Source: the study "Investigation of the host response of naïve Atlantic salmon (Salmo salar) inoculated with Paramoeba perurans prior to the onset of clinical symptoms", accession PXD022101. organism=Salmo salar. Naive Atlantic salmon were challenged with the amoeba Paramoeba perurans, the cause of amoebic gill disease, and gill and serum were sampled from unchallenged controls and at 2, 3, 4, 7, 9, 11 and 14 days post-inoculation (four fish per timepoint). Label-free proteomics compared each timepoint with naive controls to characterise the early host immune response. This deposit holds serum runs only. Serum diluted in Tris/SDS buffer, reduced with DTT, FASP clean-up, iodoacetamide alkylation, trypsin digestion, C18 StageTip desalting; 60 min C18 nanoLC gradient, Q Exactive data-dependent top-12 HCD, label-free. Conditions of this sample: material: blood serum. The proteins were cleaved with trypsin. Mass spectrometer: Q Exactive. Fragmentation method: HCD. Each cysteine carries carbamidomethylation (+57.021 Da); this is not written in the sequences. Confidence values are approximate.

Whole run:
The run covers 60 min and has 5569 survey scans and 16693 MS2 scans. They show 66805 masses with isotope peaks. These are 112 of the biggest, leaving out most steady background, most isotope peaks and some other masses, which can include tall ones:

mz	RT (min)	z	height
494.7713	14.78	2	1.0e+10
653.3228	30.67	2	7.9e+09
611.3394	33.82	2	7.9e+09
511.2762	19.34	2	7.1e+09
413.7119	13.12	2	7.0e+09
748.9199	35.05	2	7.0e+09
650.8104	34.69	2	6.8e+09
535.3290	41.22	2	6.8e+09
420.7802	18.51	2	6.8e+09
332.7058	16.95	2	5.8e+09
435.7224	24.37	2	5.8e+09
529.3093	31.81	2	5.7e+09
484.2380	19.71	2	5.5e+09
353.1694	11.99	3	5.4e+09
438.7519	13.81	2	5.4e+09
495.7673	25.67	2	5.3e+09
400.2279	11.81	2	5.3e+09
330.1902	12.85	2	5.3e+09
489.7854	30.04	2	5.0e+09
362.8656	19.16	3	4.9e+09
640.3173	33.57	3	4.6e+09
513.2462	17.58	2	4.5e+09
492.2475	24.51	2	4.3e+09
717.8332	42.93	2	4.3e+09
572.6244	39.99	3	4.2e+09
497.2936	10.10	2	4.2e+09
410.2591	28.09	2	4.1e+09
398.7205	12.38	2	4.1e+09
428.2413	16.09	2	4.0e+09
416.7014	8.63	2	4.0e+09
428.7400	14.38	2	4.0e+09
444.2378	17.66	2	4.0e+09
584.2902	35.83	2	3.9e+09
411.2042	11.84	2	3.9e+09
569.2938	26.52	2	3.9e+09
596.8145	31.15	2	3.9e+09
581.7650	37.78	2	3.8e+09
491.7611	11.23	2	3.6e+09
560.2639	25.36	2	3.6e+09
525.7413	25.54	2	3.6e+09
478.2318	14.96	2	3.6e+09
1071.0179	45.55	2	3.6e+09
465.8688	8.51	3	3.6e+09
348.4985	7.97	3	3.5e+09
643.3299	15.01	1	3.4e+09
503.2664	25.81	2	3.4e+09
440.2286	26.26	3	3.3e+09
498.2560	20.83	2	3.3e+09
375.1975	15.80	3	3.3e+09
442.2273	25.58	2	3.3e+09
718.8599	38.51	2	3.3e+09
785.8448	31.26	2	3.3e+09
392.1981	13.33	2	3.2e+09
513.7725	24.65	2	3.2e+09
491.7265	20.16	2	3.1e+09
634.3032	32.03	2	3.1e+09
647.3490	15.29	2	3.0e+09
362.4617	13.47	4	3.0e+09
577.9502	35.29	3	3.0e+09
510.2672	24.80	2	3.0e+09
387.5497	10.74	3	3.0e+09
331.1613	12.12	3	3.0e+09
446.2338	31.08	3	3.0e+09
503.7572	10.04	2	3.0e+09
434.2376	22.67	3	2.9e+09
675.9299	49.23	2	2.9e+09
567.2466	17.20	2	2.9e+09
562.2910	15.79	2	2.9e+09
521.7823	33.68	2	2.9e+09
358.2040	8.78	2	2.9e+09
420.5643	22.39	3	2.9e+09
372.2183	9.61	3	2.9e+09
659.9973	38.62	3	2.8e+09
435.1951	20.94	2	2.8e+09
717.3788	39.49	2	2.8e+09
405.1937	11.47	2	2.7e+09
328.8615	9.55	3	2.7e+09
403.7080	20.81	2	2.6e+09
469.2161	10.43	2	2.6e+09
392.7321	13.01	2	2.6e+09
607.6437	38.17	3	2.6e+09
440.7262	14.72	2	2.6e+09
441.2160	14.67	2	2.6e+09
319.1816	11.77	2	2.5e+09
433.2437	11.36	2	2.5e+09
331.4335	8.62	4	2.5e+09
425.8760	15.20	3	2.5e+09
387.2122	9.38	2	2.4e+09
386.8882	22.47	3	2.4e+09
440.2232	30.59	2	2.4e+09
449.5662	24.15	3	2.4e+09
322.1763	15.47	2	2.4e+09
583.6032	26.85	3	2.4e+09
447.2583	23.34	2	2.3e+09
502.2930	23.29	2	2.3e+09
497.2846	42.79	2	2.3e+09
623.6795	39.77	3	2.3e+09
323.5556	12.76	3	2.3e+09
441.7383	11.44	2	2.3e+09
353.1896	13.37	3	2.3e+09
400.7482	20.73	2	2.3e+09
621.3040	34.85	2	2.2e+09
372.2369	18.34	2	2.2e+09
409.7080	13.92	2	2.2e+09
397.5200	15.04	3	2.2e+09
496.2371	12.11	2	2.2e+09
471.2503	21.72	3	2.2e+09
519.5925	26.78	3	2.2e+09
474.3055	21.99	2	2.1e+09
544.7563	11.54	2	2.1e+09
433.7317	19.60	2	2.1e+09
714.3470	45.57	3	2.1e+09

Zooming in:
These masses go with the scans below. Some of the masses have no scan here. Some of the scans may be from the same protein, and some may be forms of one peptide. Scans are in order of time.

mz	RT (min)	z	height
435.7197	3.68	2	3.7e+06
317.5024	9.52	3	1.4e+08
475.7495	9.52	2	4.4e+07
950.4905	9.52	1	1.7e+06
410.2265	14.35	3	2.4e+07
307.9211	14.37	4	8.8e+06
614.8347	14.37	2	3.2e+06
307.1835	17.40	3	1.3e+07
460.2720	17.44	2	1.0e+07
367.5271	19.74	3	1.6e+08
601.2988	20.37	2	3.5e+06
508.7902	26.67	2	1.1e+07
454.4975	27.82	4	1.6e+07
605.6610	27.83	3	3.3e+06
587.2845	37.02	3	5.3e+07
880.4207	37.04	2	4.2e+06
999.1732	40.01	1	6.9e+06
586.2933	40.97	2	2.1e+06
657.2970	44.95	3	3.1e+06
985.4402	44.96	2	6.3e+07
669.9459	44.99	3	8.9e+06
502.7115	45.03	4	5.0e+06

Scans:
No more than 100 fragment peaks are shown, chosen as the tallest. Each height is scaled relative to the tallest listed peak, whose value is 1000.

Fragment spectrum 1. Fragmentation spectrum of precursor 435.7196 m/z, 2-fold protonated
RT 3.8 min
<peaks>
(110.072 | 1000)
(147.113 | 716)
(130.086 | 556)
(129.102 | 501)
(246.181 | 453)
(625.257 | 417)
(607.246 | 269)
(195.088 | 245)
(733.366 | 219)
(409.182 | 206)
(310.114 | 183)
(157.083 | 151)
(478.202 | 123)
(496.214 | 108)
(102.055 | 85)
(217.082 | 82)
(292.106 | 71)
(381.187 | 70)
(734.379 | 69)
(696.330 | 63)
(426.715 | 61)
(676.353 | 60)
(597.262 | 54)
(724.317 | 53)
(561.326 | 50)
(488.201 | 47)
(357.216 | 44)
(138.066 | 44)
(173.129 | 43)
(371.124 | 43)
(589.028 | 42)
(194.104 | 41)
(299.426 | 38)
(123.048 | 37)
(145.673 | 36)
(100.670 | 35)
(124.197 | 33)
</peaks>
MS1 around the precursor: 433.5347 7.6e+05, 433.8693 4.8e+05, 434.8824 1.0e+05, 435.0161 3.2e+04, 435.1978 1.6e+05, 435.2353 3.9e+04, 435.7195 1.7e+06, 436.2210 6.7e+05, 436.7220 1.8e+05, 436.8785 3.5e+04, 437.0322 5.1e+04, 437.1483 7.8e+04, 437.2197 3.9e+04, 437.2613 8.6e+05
Ranked matches: {"HGDVSEVK": "firm, 99%"}
From: Complement C3 isoform X1 (LOC106564830, A0A1S3L7F1)
Peaks accounted for: 147.113 (y1 +K), 246.181 (y2 +V), 561.326 (y5 +VSE), 676.353 (y6 +D), 733.366 (y7 +G), 195.088 (b2 +HG), 310.114 (b3 +D), 409.182 (b4 +V), 496.214 (b5 +S), 625.257 (b6 +E), 724.317 (b7 +V), 129.102 (y1-H2O), 130.086 (y1-NH3), 357.216 (y3-H2O), 292.106 (b3-H2O), 478.202 (b5-H2O), 607.246 (b6-H2O), 381.187 (a4), 597.262 (a6), 696.330 (a7), 426.715 (p-H2O(2+)), 217.082 (int(SE)), 102.055 (immonium E), 110.072 (immonium H)

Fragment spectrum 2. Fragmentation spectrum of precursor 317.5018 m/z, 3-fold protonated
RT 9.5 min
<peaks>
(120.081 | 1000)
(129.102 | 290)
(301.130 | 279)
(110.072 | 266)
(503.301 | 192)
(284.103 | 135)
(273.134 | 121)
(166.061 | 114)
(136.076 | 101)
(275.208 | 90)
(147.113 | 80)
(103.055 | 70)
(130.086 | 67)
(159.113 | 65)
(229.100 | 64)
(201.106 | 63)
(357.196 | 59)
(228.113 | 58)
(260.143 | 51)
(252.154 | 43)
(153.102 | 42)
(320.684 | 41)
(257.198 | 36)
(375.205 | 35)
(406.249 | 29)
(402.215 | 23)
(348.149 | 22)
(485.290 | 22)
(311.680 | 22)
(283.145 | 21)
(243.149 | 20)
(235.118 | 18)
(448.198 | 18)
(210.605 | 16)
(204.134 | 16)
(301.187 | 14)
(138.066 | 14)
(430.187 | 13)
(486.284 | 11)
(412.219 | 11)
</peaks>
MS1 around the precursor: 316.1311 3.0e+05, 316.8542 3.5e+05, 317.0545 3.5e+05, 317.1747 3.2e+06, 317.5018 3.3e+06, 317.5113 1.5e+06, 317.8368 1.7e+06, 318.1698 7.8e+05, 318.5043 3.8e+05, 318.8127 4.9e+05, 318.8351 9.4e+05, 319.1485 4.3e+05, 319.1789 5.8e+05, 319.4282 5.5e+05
Ranked matches: {"FYHPMKK": "firm, 99%"}
From: Complement C3 isoform X1 (LOC106564830, A0A1S3L7F1)
Peaks accounted for: 147.113 (y1 +K), 275.208 (y2 +K), 406.249 (y3 +M), 503.301 (y4 +P), 252.154 (y4(2+)), 320.684 (y5(2+) +H), 402.215 (y6(2+) +Y), 448.198 (b3 +FYH), 129.102 (y1-H2O), 130.086 (y1-NH3), 257.198 (y2-H2O), 485.290 (y4-H2O), 430.187 (b3-H2O), 283.145 (a2), 201.106 (int(PM-CO)), 229.100 (int(PM)), 235.118 (int(HP)), 260.143 (int(MK)), 273.134 (int(YH-CO)), 301.130 (int(YH)), 357.196 (int(PMK)), 110.072 (immonium H), 120.081 (immonium F), 136.076 (immonium Y)

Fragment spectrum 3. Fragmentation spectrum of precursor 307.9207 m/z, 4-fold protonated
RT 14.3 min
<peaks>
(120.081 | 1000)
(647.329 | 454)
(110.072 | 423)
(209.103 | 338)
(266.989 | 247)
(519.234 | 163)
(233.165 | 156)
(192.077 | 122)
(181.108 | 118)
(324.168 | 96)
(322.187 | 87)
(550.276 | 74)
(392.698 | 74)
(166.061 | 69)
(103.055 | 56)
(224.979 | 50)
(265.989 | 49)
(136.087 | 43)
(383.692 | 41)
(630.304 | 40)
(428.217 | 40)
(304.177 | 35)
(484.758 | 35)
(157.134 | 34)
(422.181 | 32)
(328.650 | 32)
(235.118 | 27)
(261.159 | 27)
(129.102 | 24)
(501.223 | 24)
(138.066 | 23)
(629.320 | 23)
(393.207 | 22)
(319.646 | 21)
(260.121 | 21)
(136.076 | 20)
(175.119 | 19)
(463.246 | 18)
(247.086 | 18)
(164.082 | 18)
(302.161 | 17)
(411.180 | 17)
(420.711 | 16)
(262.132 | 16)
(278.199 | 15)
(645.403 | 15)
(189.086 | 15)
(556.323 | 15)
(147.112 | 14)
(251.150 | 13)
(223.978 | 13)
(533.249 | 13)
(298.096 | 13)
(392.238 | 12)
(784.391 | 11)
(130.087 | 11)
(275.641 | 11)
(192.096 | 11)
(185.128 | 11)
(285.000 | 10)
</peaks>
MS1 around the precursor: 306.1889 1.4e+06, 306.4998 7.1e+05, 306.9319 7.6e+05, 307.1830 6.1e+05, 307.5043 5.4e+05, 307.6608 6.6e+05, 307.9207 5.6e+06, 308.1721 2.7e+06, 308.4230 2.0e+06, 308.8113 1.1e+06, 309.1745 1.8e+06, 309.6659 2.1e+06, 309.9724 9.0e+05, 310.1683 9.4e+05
Ranked matches: {"LFLAHPSCRK": "firm, 99%"}
From: Complement C3 isoform X1 (LOC106564830, A0A1S3L7F1)
Peaks accounted for: 147.112 (y1 +K), 463.246 (y3 +CR), 550.276 (y4 +S), 275.641 (y4(2+)), 647.329 (y5 +P), 324.168 (y5(2+)), 784.391 (y6 +H), 392.698 (y6(2+)), 262.132 (y6(3+)), 428.217 (y7(2+) +A), 484.758 (y8(2+) +L), 261.159 (b2 +LF), 129.102 (y1-H2O), 130.087 (y1-NH3), 533.249 (y4-NH3), 629.320 (y5-H2O), 630.304 (y5-NH3), 383.692 (y6-H2O(2+)), 233.165 (a2), 157.134 (int(LA-CO)), 181.108 (int(AH-CO)), 185.128 (int(LA)), 209.103 (int(AH)), 235.118 (int(HP)), 322.187 (int(LAH)), 501.223 (int(PSCR)), 110.072 (immonium H), 120.081 (immonium F)

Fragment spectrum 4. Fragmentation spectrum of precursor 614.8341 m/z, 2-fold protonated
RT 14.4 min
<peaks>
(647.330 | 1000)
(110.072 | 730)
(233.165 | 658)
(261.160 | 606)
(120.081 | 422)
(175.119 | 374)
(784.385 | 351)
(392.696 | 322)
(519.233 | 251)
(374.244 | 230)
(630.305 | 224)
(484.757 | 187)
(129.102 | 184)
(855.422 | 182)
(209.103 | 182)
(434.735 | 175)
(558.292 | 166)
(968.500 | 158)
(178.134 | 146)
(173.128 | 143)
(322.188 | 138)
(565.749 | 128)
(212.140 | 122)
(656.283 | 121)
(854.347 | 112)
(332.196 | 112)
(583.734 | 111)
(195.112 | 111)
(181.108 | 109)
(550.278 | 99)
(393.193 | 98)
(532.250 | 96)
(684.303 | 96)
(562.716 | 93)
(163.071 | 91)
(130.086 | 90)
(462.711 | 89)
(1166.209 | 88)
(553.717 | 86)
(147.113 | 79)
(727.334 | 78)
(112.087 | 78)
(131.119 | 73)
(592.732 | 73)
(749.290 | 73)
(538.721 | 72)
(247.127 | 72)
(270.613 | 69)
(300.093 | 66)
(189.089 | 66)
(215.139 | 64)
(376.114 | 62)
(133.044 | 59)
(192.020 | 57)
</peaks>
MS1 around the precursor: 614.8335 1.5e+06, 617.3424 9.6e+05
The same neutral mass as scan 3, at another charge and at about the same time. Shared peaks include that scan's b2, y1, y4, y5, y6, y6(2+) and y8(2+).
Ranked matches: {"LFLAHPSCRK": "firm, 99%"}
From: Complement C3 isoform X1 (LOC106564830, A0A1S3L7F1)
Peaks accounted for: 147.113 (y1 +K), 550.278 (y4 +SCR), 647.330 (y5 +P), 784.385 (y6 +H), 392.696 (y6(2+)), 855.422 (y7 +A), 968.500 (y8 +L), 484.757 (y8(2+)), 558.292 (y9(2+) +F), 261.160 (b2 +LF), 374.244 (b3 +L), 129.102 (y1-H2O), 130.086 (y1-NH3), 630.305 (y5-NH3), 233.165 (a2), 181.108 (int(AH-CO)), 209.103 (int(AH)), 322.188 (int(LAH)), 332.196 (int(FLA)), 110.072 (immonium H), 112.087 (immonium R-NH3), 120.081 (immonium F), 133.044 (immonium C(cam))

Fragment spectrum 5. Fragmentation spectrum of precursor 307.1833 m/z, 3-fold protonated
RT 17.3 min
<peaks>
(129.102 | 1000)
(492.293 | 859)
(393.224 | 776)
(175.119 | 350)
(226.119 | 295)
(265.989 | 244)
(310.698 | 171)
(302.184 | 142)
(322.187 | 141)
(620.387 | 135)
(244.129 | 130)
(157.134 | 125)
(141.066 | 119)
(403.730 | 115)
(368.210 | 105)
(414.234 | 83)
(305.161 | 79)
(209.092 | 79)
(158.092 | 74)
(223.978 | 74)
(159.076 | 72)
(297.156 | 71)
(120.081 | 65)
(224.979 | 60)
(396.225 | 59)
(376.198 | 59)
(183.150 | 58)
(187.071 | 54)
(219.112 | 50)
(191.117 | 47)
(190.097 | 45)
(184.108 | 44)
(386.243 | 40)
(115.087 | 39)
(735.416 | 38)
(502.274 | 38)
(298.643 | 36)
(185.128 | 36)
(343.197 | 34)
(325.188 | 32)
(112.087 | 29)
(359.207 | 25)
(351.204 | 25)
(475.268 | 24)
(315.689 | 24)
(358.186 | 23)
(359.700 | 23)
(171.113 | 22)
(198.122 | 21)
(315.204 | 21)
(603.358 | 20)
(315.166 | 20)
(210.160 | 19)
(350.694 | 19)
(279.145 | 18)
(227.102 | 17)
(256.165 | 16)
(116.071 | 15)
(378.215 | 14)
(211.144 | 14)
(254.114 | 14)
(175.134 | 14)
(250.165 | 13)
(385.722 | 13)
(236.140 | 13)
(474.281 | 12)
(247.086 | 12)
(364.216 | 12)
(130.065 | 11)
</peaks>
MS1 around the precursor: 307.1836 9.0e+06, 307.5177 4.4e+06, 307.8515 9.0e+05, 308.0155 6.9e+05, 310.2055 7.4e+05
Ranked matches: {"LADKVAFR": "firm, 99%"}
From: Complement C3 isoform X1 (LOC106564830, A0A1S3L7F1)
Peaks accounted for: 175.119 (y1 +R), 322.187 (y2 +F), 393.224 (y3 +A), 492.293 (y4 +V), 620.387 (y5 +K), 310.698 (y5(2+)), 735.416 (y6 +D), 368.210 (y6(2+)), 403.730 (y7(2+) +A), 185.128 (b2 +LA), 158.092 (y1-NH3), 305.161 (y2-NH3), 376.198 (y3-NH3), 474.281 (y4-H2O), 475.268 (y4-NH3), 603.358 (y5-NH3), 302.184 (y5-NH3(2+)), 359.207 (y6-H2O(2+)), 359.700 (y6-NH3(2+)), 157.134 (a2), 159.076 (int(AD-CO)), 171.113 (int(VA)), 187.071 (int(AD)), 191.117 (int(AF-CO)), 219.112 (int(AF)), 244.129 (int(DK)), 315.166 (int(ADK)), 343.197 (int(DKV)), 414.234 (int(ADKV)), 112.087 (immonium R-NH3), 120.081 (immonium F)

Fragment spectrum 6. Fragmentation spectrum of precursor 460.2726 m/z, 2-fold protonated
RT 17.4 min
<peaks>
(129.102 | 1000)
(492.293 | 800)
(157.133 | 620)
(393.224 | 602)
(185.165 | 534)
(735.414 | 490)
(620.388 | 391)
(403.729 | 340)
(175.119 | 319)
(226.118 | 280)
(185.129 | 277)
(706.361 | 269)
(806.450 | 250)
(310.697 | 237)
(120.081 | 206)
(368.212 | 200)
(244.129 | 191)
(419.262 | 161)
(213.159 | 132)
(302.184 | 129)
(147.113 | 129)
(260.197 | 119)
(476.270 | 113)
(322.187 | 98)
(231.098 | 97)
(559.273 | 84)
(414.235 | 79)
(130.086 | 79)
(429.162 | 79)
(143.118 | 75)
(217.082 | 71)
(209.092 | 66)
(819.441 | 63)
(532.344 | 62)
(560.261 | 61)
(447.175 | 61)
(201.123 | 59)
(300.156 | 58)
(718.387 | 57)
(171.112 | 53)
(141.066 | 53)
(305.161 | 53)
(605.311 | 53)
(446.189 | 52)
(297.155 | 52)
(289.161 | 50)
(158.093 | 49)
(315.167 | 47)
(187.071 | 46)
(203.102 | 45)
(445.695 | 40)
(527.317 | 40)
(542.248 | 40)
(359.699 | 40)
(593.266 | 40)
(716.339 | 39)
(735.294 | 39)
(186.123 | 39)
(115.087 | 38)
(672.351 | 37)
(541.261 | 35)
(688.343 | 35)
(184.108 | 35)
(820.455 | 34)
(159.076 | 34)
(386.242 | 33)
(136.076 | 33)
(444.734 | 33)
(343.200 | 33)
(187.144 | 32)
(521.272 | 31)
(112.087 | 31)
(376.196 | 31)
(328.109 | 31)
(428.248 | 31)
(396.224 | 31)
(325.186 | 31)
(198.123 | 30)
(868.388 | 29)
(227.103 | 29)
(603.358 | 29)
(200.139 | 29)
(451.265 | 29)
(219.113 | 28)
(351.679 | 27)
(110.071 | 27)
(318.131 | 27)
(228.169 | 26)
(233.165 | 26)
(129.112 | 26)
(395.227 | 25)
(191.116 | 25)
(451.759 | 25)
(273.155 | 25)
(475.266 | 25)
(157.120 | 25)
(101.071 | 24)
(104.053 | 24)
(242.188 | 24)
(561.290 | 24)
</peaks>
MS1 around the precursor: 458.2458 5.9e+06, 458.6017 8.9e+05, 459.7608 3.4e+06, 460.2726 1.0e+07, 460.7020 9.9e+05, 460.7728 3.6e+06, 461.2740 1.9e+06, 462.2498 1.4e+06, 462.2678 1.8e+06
Same neutral mass as scan 5, at another charge and at about the same time. Recurring here: scan 5's y2, y3, y4, y5, y5(2+), y6, y6(2+) and y7(2+).
Ranked matches: {"LADKVAFR": "firm, 99%"}
From: Complement C3 isoform X1 (LOC106564830, A0A1S3L7F1)
Peaks accounted for: 175.119 (y1 +R), 322.187 (y2 +F), 393.224 (y3 +A), 492.293 (y4 +V), 620.388 (y5 +K), 310.697 (y5(2+)), 735.414 (y6 +D), 368.212 (y6(2+)), 806.450 (y7 +A), 403.729 (y7(2+)), 185.129 (b2 +LA), 300.156 (b3 +D), 428.248 (b4 +K), 527.317 (b5 +V), 158.093 (y1-NH3), 305.161 (y2-NH3), 376.196 (y3-NH3), 475.266 (y4-NH3), 603.358 (y5-NH3), 302.184 (y5-NH3(2+)), 718.387 (y6-NH3), 359.699 (y6-NH3(2+)), 157.133 (a2), 451.265 (p-H2O(2+)), 451.759 (p-NH3(2+)), 143.118 (int(VA-CO)), 159.076 (int(AD-CO)), 171.112 (int(VA)), 187.071 (int(AD)), 191.116 (int(AF-CO)), 219.113 (int(AF)), 228.169 (int(KV)), 244.129 (int(DK)), 315.167 (int(ADK)), 343.200 (int(DKV)), 414.235 (int(ADKV)), 112.087 (immonium R-NH3), 120.081 (immonium F), 129.112 (immonium R)
Further peaks fit a co-eluting peptide: VLTESEIK (2+, m/z 459.76): 147.113 (y1), 213.159 (b2), 260.197 (y2), 476.270 (y4), 605.311 (y5), 706.361 (y6), 819.441 (y7)

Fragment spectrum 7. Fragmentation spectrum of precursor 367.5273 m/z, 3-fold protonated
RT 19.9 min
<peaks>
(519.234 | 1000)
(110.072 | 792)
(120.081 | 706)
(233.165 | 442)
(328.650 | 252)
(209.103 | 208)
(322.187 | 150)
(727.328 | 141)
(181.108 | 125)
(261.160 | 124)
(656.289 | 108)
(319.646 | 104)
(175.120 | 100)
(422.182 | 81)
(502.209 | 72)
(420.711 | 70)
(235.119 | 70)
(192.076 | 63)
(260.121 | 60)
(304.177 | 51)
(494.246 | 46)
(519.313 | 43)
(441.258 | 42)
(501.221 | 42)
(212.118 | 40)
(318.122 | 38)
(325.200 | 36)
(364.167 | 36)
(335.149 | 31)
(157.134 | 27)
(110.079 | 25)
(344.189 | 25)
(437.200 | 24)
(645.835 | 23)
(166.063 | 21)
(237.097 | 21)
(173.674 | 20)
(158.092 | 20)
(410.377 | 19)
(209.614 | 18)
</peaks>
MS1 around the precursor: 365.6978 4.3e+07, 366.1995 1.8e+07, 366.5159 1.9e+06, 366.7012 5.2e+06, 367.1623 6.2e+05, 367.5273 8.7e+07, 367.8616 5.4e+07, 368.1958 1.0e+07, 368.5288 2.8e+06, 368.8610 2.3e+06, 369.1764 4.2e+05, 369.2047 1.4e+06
Compared with scan 4, this peptide measures about 128.09 Da lighter. The peaks in common include that scan's b2. Moved by the same mass, divided by the ion's charge: that scan's y4 to 422.182 (y3 here), y5 to 519.234 (y4 here), y6 to 656.289 (y5 here), y6(2+) to 328.650 (y5(2+) here), y7 to 727.328 (y6 here).
Ranked matches: {"LFLAHPSCR": "firm, 99%"}
From: Complement C3 isoform X1 (LOC106564830, A0A1S3L7F1)
Peaks accounted for: 175.120 (y1 +R), 335.149 (y2 +C), 422.182 (y3 +S), 519.234 (y4 +P), 260.121 (y4(2+)), 656.289 (y5 +H), 328.650 (y5(2+)), 727.328 (y6 +A), 364.167 (y6(2+)), 420.711 (y7(2+) +L), 494.246 (y8(2+) +F), 261.160 (b2 +LF), 158.092 (y1-NH3), 318.122 (y2-NH3), 501.221 (y4-H2O), 502.209 (y4-NH3), 319.646 (y5-H2O(2+)), 233.165 (a2), 181.108 (int(AH-CO)), 209.103 (int(AH)), 235.119 (int(HP)), 322.187 (int(LAH)), 110.072 (immonium H), 120.081 (immonium F)

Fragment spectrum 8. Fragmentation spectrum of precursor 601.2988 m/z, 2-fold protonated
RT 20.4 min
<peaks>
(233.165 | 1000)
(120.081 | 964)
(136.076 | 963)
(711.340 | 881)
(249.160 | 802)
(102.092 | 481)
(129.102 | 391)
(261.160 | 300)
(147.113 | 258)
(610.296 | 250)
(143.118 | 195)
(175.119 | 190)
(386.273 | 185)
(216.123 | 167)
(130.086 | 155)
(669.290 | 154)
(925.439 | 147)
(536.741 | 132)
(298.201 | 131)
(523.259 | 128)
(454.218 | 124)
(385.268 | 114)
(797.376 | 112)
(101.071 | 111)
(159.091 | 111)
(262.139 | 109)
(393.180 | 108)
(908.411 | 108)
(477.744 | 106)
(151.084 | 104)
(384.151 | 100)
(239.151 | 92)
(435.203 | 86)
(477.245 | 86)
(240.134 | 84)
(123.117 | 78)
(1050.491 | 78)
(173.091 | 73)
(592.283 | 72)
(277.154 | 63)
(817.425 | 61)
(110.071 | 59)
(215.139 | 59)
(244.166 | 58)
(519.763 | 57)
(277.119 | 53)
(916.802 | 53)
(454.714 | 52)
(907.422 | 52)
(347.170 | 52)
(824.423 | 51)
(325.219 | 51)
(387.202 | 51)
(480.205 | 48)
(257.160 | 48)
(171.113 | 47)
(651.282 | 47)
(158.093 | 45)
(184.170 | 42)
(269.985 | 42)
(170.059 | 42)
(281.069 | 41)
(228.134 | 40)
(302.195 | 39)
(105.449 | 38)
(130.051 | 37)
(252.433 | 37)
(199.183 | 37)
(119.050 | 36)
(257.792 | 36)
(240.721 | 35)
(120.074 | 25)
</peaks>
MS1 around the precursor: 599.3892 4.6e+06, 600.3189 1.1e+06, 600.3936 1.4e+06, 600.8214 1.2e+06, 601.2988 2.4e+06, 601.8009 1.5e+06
Ranked matches: {"YIQKFEMDK": "firm, 99%"}
From: Complement C3 isoform X1 (LOC106564830, A0A1S3L7F1)
Peaks accounted for: 147.113 (y1 +K), 262.139 (y2 +D), 393.180 (y3 +M), 669.290 (y5 +FE), 797.376 (y6 +K), 925.439 (y7 +Q), 519.763 (y8(2+) +I), 277.154 (b2 +YI), 129.102 (y1-H2O), 130.086 (y1-NH3), 651.282 (y5-H2O), 907.422 (y7-H2O), 908.411 (y7-NH3), 454.218 (y7-H2O(2+)), 454.714 (y7-NH3(2+)), 387.202 (b3-H2O), 249.160 (a2), 101.071 (immonium Q), 120.081 (immonium F), 136.076 (immonium Y)

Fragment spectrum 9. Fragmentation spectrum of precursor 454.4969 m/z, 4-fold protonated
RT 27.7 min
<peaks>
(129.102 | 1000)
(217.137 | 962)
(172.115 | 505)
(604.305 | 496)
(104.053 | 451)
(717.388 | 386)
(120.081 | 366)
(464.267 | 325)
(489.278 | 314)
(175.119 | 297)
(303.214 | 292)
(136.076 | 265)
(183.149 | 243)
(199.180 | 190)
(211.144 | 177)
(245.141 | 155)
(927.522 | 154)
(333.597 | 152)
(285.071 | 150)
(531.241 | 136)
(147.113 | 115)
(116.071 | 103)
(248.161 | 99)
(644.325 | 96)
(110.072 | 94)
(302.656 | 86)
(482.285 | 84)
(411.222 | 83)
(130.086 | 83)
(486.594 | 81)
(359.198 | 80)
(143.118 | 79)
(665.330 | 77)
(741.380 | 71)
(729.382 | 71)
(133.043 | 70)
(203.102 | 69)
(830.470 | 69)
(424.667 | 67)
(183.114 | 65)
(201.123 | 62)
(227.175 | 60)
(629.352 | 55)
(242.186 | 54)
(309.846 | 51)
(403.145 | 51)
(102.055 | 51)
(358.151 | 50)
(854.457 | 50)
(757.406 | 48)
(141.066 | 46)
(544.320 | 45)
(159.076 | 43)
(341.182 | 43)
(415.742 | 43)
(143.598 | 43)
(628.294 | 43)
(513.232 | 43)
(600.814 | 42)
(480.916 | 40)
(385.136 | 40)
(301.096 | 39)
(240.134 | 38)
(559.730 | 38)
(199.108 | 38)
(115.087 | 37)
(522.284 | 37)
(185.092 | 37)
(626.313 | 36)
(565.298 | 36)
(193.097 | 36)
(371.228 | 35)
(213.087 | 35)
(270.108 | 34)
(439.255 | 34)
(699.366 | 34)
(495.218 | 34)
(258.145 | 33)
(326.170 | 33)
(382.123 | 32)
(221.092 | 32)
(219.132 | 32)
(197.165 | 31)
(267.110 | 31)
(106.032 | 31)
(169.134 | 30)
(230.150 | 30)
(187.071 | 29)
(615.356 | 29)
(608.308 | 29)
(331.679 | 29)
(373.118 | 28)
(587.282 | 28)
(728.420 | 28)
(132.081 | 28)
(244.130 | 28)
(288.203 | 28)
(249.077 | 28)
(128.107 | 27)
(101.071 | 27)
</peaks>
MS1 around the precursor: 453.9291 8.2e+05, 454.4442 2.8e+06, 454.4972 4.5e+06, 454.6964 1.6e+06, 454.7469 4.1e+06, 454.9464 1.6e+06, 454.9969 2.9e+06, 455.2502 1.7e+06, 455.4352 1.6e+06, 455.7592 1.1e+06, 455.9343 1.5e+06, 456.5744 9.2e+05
Ranked matches: {"MIIKEGTDPLLDGEKR": "firm, 99%"}
From: Complement C3 isoform X1 (LOC106564830, A0A1S3L7F1)
Peaks accounted for: 175.119 (y1 +R), 303.214 (y2 +K), 489.278 (y4 +GE), 245.141 (y4(2+)), 604.305 (y5 +D), 302.656 (y5(2+)), 717.388 (y6 +L), 359.198 (y6(2+)), 830.470 (y7 +L), 415.742 (y7(2+)), 927.522 (y8 +P), 464.267 (y8(2+)), 309.846 (y8(3+)), 600.814 (y11(2+) +GTD), 665.330 (y12(2+) +E), 729.382 (y13(2+) +K), 486.594 (y13(3+)), 615.356 (b5), 143.598 (y2-NH3(2+)), 587.282 (y5-NH3), 217.137 (a2), 141.066 (int(GT-H2O)), 159.076 (int(GT)), 183.149 (int(PL-CO)), 185.092 (int(DP-CO)), 187.071 (int(EG)), 199.180 (int(II-CO)), 211.144 (int(PL)), 213.087 (int(DP)), 227.175 (int(II)), 230.150 (int(KE-CO)), 240.134 (int(KE-H2O)), 242.186 (int(IK)), 258.145 (int(KE)), 326.170 (int(DPL)), 371.228 (int(IKE)), 403.145 (int(EGTD)), 439.255 (int(DPLL)), 102.055 (immonium E), 104.053 (immonium M)

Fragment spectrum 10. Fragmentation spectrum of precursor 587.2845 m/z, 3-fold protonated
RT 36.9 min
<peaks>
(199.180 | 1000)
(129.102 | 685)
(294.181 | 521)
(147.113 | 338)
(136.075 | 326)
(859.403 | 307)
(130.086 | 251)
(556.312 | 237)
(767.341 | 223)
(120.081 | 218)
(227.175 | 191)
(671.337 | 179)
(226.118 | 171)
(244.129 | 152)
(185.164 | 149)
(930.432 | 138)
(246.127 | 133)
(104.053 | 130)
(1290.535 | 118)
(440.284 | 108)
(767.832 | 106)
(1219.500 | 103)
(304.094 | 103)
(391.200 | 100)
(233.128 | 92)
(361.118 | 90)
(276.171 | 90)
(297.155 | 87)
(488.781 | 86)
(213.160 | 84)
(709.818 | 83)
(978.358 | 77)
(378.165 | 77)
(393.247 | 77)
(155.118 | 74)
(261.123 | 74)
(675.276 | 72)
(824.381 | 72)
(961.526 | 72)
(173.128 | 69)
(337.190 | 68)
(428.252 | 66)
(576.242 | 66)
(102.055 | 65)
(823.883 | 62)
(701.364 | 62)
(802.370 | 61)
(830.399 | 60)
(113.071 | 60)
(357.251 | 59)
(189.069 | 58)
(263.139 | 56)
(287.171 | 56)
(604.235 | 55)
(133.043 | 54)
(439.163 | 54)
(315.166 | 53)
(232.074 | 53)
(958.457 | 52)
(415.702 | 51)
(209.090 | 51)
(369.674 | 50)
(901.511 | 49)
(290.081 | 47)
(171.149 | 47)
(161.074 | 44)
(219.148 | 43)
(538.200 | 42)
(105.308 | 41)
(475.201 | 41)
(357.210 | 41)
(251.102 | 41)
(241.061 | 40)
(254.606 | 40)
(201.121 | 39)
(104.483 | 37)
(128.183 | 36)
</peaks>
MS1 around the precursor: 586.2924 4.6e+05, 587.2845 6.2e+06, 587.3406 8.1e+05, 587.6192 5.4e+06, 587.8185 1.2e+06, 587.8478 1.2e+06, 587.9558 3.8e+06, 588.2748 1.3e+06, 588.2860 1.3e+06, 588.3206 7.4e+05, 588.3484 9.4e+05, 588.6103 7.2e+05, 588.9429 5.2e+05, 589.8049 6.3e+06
Ranked matches: {"LLDKACEAGMDYVFK": "firm, 99%"}
From: Complement C3 isoform X1 (LOC106564830, A0A1S3L7F1)
Peaks accounted for: 147.113 (y1 +K), 294.181 (y2 +F), 393.247 (y3 +V), 556.312 (y4 +Y), 671.337 (y5 +D), 802.370 (y6 +M), 859.403 (y7 +G), 930.432 (y8 +A), 1219.500 (y10 +CE), 1290.535 (y11 +A), 709.818 (y12(2+) +K), 767.341 (y13(2+) +D), 823.883 (y14(2+) +L), 227.175 (b2 +LL), 701.364 (b6), 830.399 (b7 +E), 415.702 (b7(2+)), 958.457 (b9 +AG), 129.102 (y1-H2O), 130.086 (y1-NH3), 276.171 (y2-H2O), 199.180 (a2), 161.074 (int(GM-CO)), 189.069 (int(GM)), 232.074 (int(AC)), 244.129 (int(DK)), 263.139 (int(YV)), 290.081 (int(CE)), 304.094 (int(GMD)), 315.166 (int(DKA)), 357.210 (int(LDK)), 361.118 (int(ACE)), 378.165 (int(DYV)), 102.055 (immonium E), 104.053 (immonium M), 120.081 (immonium F), 133.043 (immonium C(cam)), 136.075 (immonium Y), 824.381 (y14(2+) iso1)

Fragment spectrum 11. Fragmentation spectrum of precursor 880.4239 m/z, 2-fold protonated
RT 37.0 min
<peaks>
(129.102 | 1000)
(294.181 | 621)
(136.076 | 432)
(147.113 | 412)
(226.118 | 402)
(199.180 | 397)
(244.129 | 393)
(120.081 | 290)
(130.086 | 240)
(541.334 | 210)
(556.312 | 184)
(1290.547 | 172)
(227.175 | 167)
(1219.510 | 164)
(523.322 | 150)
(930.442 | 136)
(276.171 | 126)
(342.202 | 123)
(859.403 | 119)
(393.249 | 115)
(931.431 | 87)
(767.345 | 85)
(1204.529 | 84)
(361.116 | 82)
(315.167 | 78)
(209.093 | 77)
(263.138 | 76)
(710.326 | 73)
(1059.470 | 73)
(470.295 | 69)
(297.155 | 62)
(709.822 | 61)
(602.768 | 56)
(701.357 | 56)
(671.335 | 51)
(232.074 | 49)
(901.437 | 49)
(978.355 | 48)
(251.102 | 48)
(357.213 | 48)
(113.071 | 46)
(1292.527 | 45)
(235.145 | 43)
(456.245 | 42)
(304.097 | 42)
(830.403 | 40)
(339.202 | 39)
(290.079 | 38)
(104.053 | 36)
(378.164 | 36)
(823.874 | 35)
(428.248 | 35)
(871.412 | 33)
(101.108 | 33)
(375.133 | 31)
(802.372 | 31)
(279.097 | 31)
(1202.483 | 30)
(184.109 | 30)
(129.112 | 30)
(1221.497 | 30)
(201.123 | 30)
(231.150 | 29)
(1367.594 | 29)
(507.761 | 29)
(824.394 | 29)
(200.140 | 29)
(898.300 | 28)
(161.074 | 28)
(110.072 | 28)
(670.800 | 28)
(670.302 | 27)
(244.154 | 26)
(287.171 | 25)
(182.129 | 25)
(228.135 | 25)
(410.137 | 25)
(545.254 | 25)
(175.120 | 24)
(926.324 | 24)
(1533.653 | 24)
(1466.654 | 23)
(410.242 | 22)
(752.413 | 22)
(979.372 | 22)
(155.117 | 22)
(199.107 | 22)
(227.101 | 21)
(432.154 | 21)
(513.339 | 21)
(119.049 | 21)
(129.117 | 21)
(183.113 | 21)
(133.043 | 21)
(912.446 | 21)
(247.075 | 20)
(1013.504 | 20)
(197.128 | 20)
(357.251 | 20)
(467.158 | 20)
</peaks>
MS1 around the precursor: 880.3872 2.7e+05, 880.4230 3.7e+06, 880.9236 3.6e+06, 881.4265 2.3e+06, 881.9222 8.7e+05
Same neutral mass as scan 10, in a different charge state and at about the same time. Shared peaks include that scan's y6, y7, y8, y10, y11, y12(2+), y13(2+) and y14(2+).
Ranked matches: {"LLDKACEAGMDYVFK": "firm, 99%"}
From: Complement C3 isoform X1 (LOC106564830, A0A1S3L7F1)
Peaks accounted for: 147.113 (y1 +K), 294.181 (y2 +F), 393.249 (y3 +V), 556.312 (y4 +Y), 671.335 (y5 +D), 802.372 (y6 +M), 859.403 (y7 +G), 930.442 (y8 +A), 1059.470 (y9 +E), 1219.510 (y10 +C), 1290.547 (y11 +A), 709.822 (y12(2+) +K), 1533.653 (y13 +D), 767.345 (y13(2+)), 823.874 (y14(2+) +L), 227.175 (b2 +LL), 342.202 (b3 +D), 470.295 (b4 +K), 541.334 (b5 +A), 701.357 (b6 +C), 830.403 (b7 +E), 901.437 (b8 +A), 545.254 (b10(2+) +GM), 1204.529 (b11 +D), 602.768 (b11(2+)), 1367.594 (b12 +Y), 1466.654 (b13 +V), 129.102 (y1-H2O), 130.086 (y1-NH3), 276.171 (y2-H2O), 1202.483 (y10-NH3), 523.322 (b5-H2O), 199.180 (a2), 513.339 (a5), 871.412 (p-H2O(2+)), 200.140 (int(KA)), 232.074 (int(AC)), 235.145 (int(YV-CO)), 244.129 (int(DK)), 247.075 (int(MD)), 251.102 (int(DY-CO)), 263.138 (int(YV)), 279.097 (int(DY)), 290.079 (int(CE)), 304.097 (int(GMD)), 315.167 (int(DKA)), 357.213 (int(LDK)), 361.116 (int(ACE)), 375.133 (int(AGMD)), 378.164 (int(DYV)), 410.137 (int(MDY)), 428.248 (int(LDKA)), 432.154 (int(ACEA)), 467.158 (int(GMDY)), 101.108 (immonium K), 104.053 (immonium M), 120.081 (immonium F), 133.043 (immonium C(cam)), 136.076 (immonium Y), 710.326 (y12(2+) iso1)

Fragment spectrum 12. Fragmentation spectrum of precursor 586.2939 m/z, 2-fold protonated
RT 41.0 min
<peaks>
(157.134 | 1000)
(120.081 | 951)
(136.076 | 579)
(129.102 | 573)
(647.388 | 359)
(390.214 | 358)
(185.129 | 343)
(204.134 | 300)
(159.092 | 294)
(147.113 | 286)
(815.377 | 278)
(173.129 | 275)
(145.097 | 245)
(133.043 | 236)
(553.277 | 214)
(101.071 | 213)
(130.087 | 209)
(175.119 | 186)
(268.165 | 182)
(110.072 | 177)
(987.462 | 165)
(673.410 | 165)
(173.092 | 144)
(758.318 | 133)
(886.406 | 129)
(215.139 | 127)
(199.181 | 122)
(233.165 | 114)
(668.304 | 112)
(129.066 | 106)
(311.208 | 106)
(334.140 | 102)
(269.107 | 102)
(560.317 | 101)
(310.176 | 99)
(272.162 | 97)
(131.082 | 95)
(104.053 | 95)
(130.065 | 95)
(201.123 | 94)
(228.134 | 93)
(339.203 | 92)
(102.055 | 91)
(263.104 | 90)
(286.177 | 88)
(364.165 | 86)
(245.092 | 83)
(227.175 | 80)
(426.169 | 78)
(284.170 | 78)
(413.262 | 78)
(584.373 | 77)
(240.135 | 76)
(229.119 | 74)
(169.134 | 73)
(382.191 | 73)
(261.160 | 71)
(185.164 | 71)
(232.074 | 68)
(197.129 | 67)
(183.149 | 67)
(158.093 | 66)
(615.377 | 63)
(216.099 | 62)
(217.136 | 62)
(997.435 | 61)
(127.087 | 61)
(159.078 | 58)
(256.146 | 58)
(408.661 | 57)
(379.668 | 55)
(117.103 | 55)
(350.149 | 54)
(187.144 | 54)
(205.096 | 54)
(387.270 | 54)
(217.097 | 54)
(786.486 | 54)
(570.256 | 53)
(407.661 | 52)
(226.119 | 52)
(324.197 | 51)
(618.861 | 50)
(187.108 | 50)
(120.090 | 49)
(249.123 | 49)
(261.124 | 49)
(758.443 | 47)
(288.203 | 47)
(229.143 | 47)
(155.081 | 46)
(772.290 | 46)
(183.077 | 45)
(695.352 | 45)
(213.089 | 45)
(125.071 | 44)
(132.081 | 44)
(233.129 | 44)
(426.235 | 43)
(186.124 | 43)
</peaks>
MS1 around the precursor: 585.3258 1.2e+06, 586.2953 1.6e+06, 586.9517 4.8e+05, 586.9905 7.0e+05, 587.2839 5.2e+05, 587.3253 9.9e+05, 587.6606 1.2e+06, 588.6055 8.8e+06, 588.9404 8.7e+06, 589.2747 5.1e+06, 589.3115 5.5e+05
Ranked matches: not identified

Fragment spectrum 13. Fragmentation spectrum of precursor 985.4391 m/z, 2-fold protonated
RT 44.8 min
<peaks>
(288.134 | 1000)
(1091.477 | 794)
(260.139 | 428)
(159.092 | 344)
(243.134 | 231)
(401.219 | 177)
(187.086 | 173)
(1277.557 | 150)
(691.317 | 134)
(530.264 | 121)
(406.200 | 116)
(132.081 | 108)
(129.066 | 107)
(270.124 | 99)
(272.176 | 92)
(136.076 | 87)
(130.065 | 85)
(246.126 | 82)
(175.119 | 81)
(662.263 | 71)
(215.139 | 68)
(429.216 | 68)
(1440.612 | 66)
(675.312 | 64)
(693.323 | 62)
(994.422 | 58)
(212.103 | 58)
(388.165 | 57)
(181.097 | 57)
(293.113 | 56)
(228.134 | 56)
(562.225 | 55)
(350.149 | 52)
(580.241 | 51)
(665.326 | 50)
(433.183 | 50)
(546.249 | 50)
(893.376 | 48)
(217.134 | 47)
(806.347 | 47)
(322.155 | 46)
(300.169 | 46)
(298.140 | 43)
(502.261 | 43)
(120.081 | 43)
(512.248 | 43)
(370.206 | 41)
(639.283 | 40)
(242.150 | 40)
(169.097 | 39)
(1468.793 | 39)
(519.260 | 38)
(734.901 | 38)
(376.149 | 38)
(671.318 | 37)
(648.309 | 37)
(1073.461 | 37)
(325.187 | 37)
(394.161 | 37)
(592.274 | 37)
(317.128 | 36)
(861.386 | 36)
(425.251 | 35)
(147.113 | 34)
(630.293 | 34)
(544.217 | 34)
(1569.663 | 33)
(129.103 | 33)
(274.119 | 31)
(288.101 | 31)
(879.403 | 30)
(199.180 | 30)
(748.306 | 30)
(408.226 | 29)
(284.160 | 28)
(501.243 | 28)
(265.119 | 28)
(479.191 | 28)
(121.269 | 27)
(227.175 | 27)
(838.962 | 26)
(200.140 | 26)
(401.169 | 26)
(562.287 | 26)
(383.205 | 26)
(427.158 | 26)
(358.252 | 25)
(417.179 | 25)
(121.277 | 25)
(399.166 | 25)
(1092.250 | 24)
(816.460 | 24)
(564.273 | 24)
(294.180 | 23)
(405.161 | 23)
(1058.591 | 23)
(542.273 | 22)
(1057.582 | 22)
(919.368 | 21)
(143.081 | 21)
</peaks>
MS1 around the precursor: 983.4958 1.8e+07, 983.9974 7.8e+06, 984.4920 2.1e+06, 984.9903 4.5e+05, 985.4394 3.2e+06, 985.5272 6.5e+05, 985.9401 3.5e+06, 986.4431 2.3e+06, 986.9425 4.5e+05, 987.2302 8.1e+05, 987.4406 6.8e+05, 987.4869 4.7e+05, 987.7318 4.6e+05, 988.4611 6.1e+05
Ranked matches: {"TWIEYWPTSDECNIR": "firm, 99%"}
From: Complement C3 isoform X1 (LOC106564830, A0A1S3L7F1)
Peaks accounted for: 175.119 (y1 +R), 691.317 (y5), 806.347 (y6 +D), 893.376 (y7 +S), 994.422 (y8 +T), 1091.477 (y9 +P), 1277.557 (y10 +W), 639.283 (y10(2+)), 1440.612 (y11 +Y), 1569.663 (y12 +E), 288.134 (b2 +TW), 401.219 (b3 +I), 530.264 (b4 +E), 693.323 (b5 +Y), 879.403 (b6 +W), 1073.461 (y9-H2O), 270.124 (b2-H2O), 383.205 (b3-H2O), 512.248 (b4-H2O), 675.312 (b5-H2O), 861.386 (b6-H2O), 260.139 (a2), 665.326 (a5), 200.140 (int(NI-CO)), 215.139 (int(IE-CO)), 228.134 (int(NI)), 243.134 (int(IE)), 265.119 (int(EY-CO)), 272.176 (int(WI-CO)), 293.113 (int(EY)), 300.169 (int(WI)), 322.155 (int(YW-CO)), 350.149 (int(YW)), 388.165 (int(CNI)), 401.169 (int(PTSD)), 406.200 (int(IEY)), 429.216 (int(WIE)), 479.191 (int(EYW)), 592.274 (int(WIEY)), 136.076 (immonium Y), 159.092 (immonium W)

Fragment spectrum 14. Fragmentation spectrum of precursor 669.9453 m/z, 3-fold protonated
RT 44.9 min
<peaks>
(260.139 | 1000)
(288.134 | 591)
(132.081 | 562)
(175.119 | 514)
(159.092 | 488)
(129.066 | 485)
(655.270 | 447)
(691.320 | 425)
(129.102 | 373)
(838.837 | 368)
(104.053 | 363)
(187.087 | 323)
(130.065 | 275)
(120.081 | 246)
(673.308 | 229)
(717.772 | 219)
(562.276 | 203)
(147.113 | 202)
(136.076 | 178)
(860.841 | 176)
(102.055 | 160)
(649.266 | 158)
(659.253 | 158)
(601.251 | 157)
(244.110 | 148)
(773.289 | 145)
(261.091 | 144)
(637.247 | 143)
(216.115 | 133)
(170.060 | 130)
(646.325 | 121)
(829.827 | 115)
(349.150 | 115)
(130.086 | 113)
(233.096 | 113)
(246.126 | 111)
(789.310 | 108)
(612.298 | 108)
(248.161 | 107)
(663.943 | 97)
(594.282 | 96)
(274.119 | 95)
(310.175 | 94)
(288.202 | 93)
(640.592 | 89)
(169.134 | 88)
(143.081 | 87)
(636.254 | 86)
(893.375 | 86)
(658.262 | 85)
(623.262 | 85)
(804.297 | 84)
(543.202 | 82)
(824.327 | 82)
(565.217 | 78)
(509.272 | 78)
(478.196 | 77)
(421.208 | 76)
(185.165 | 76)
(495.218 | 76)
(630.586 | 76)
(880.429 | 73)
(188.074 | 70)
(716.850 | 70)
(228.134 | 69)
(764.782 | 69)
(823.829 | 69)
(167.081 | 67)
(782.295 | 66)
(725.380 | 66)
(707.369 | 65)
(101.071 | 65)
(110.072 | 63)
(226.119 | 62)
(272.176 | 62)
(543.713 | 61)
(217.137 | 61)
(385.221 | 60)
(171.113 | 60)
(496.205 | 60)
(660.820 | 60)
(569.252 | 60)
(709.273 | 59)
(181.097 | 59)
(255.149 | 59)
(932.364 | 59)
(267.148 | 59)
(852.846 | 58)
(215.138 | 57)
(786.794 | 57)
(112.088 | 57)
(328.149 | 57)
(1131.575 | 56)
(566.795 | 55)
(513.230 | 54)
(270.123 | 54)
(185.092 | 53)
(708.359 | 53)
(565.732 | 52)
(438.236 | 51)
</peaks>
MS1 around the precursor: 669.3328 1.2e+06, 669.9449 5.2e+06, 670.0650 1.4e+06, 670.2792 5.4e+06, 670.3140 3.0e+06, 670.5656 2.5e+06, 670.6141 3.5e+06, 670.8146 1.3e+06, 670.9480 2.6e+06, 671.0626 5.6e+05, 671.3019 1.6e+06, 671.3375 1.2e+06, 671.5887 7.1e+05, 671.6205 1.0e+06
Compared with scan 13, the neutral mass is about 37.95 Da heavier. The peaks in common include scan 13's b2, y1 and y5. Shifted by that mass, divided by the ion's charge: that scan's y10(2+) to 658.262.
Ranked matches: {"TWIEYWPTSDECNIR, carrying a calcium ion in place of two protons (+37.947 Da) at an undetermined site": "good, 90%"}
From: Complement C3 isoform X1 (LOC106564830, A0A1S3L7F1)
Peaks accounted for: 175.119 (y1 +R), 288.202 (y2 +I), 562.276 (y4 +CN), 691.320 (y5 +E), 565.217 (y9(2+)), 658.262 (y10(2+) +W), 804.297 (y12(2+) +EY), 860.841 (y13(2+) +I), 288.134 (b2 +TW), 385.221 (y3-NH3), 673.308 (y5-H2O), 270.123 (b2-H2O), 260.139 (a2), 663.943 (p-H2O(3+)), 102.055 (immonium E), 112.088 (immonium R-NH3), 136.076 (immonium Y), 159.092 (immonium W)

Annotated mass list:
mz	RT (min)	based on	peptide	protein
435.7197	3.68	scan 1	HGDVSEVK	Complement C3 isoform X1 (A0A1S3L7F1)
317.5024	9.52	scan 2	FYHPMKK	Complement C3 isoform X1 (A0A1S3L7F1)
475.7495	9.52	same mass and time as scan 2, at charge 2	FYHPMKK	Complement C3 isoform X1 (A0A1S3L7F1)
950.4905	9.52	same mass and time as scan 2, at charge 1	FYHPMKK	Complement C3 isoform X1 (A0A1S3L7F1)
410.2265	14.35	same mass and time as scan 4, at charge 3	LFLAHPSCRK	Complement C3 isoform X1 (A0A1S3L7F1)
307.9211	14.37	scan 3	LFLAHPSCRK	Complement C3 isoform X1 (A0A1S3L7F1)
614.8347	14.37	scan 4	LFLAHPSCRK	Complement C3 isoform X1 (A0A1S3L7F1)
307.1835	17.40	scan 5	LADKVAFR	Complement C3 isoform X1 (A0A1S3L7F1)
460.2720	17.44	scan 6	LADKVAFR	Complement C3 isoform X1 (A0A1S3L7F1)
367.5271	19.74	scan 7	LFLAHPSCR	Complement C3 isoform X1 (A0A1S3L7F1)
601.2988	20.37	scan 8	YIQKFEMDK	Complement C3 isoform X1 (A0A1S3L7F1)
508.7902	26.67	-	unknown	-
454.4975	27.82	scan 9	MIIKEGTDPLLDGEKR	Complement C3 isoform X1 (A0A1S3L7F1)
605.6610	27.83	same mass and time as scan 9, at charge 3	MIIKEGTDPLLDGEKR	Complement C3 isoform X1 (A0A1S3L7F1)
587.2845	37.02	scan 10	LLDKACEAGMDYVFK	Complement C3 isoform X1 (A0A1S3L7F1)
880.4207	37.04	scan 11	LLDKACEAGMDYVFK	Complement C3 isoform X1 (A0A1S3L7F1)
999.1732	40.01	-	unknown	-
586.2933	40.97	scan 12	unknown	-
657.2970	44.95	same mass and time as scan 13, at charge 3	TWIEYWPTSDECNIR	Complement C3 isoform X1 (A0A1S3L7F1)
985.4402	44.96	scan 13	TWIEYWPTSDECNIR	Complement C3 isoform X1 (A0A1S3L7F1)
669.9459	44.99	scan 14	TWIEYWPTSDECNIR plus a calcium ion in place of two protons (+37.947 Da), site not determined	Complement C3 isoform X1 (A0A1S3L7F1)
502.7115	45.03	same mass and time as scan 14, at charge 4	TWIEYWPTSDECNIR and a calcium ion in place of two protons (+37.947 Da), position not fixed by the fragments	Complement C3 isoform X1 (A0A1S3L7F1)

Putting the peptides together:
- Scans 1, 2, 3, 4, 5, 6, 7, 8, 9, 10, 11, 13 and 14: 9 peptides of Complement C3 isoform X1 (LOC106564830, A0A1S3L7F1). These scans cover residues 1416-1424, 1443-1450, 1480-1486, 1512-1534, 1555-1580 and 1614-1628 of its 1652 residues.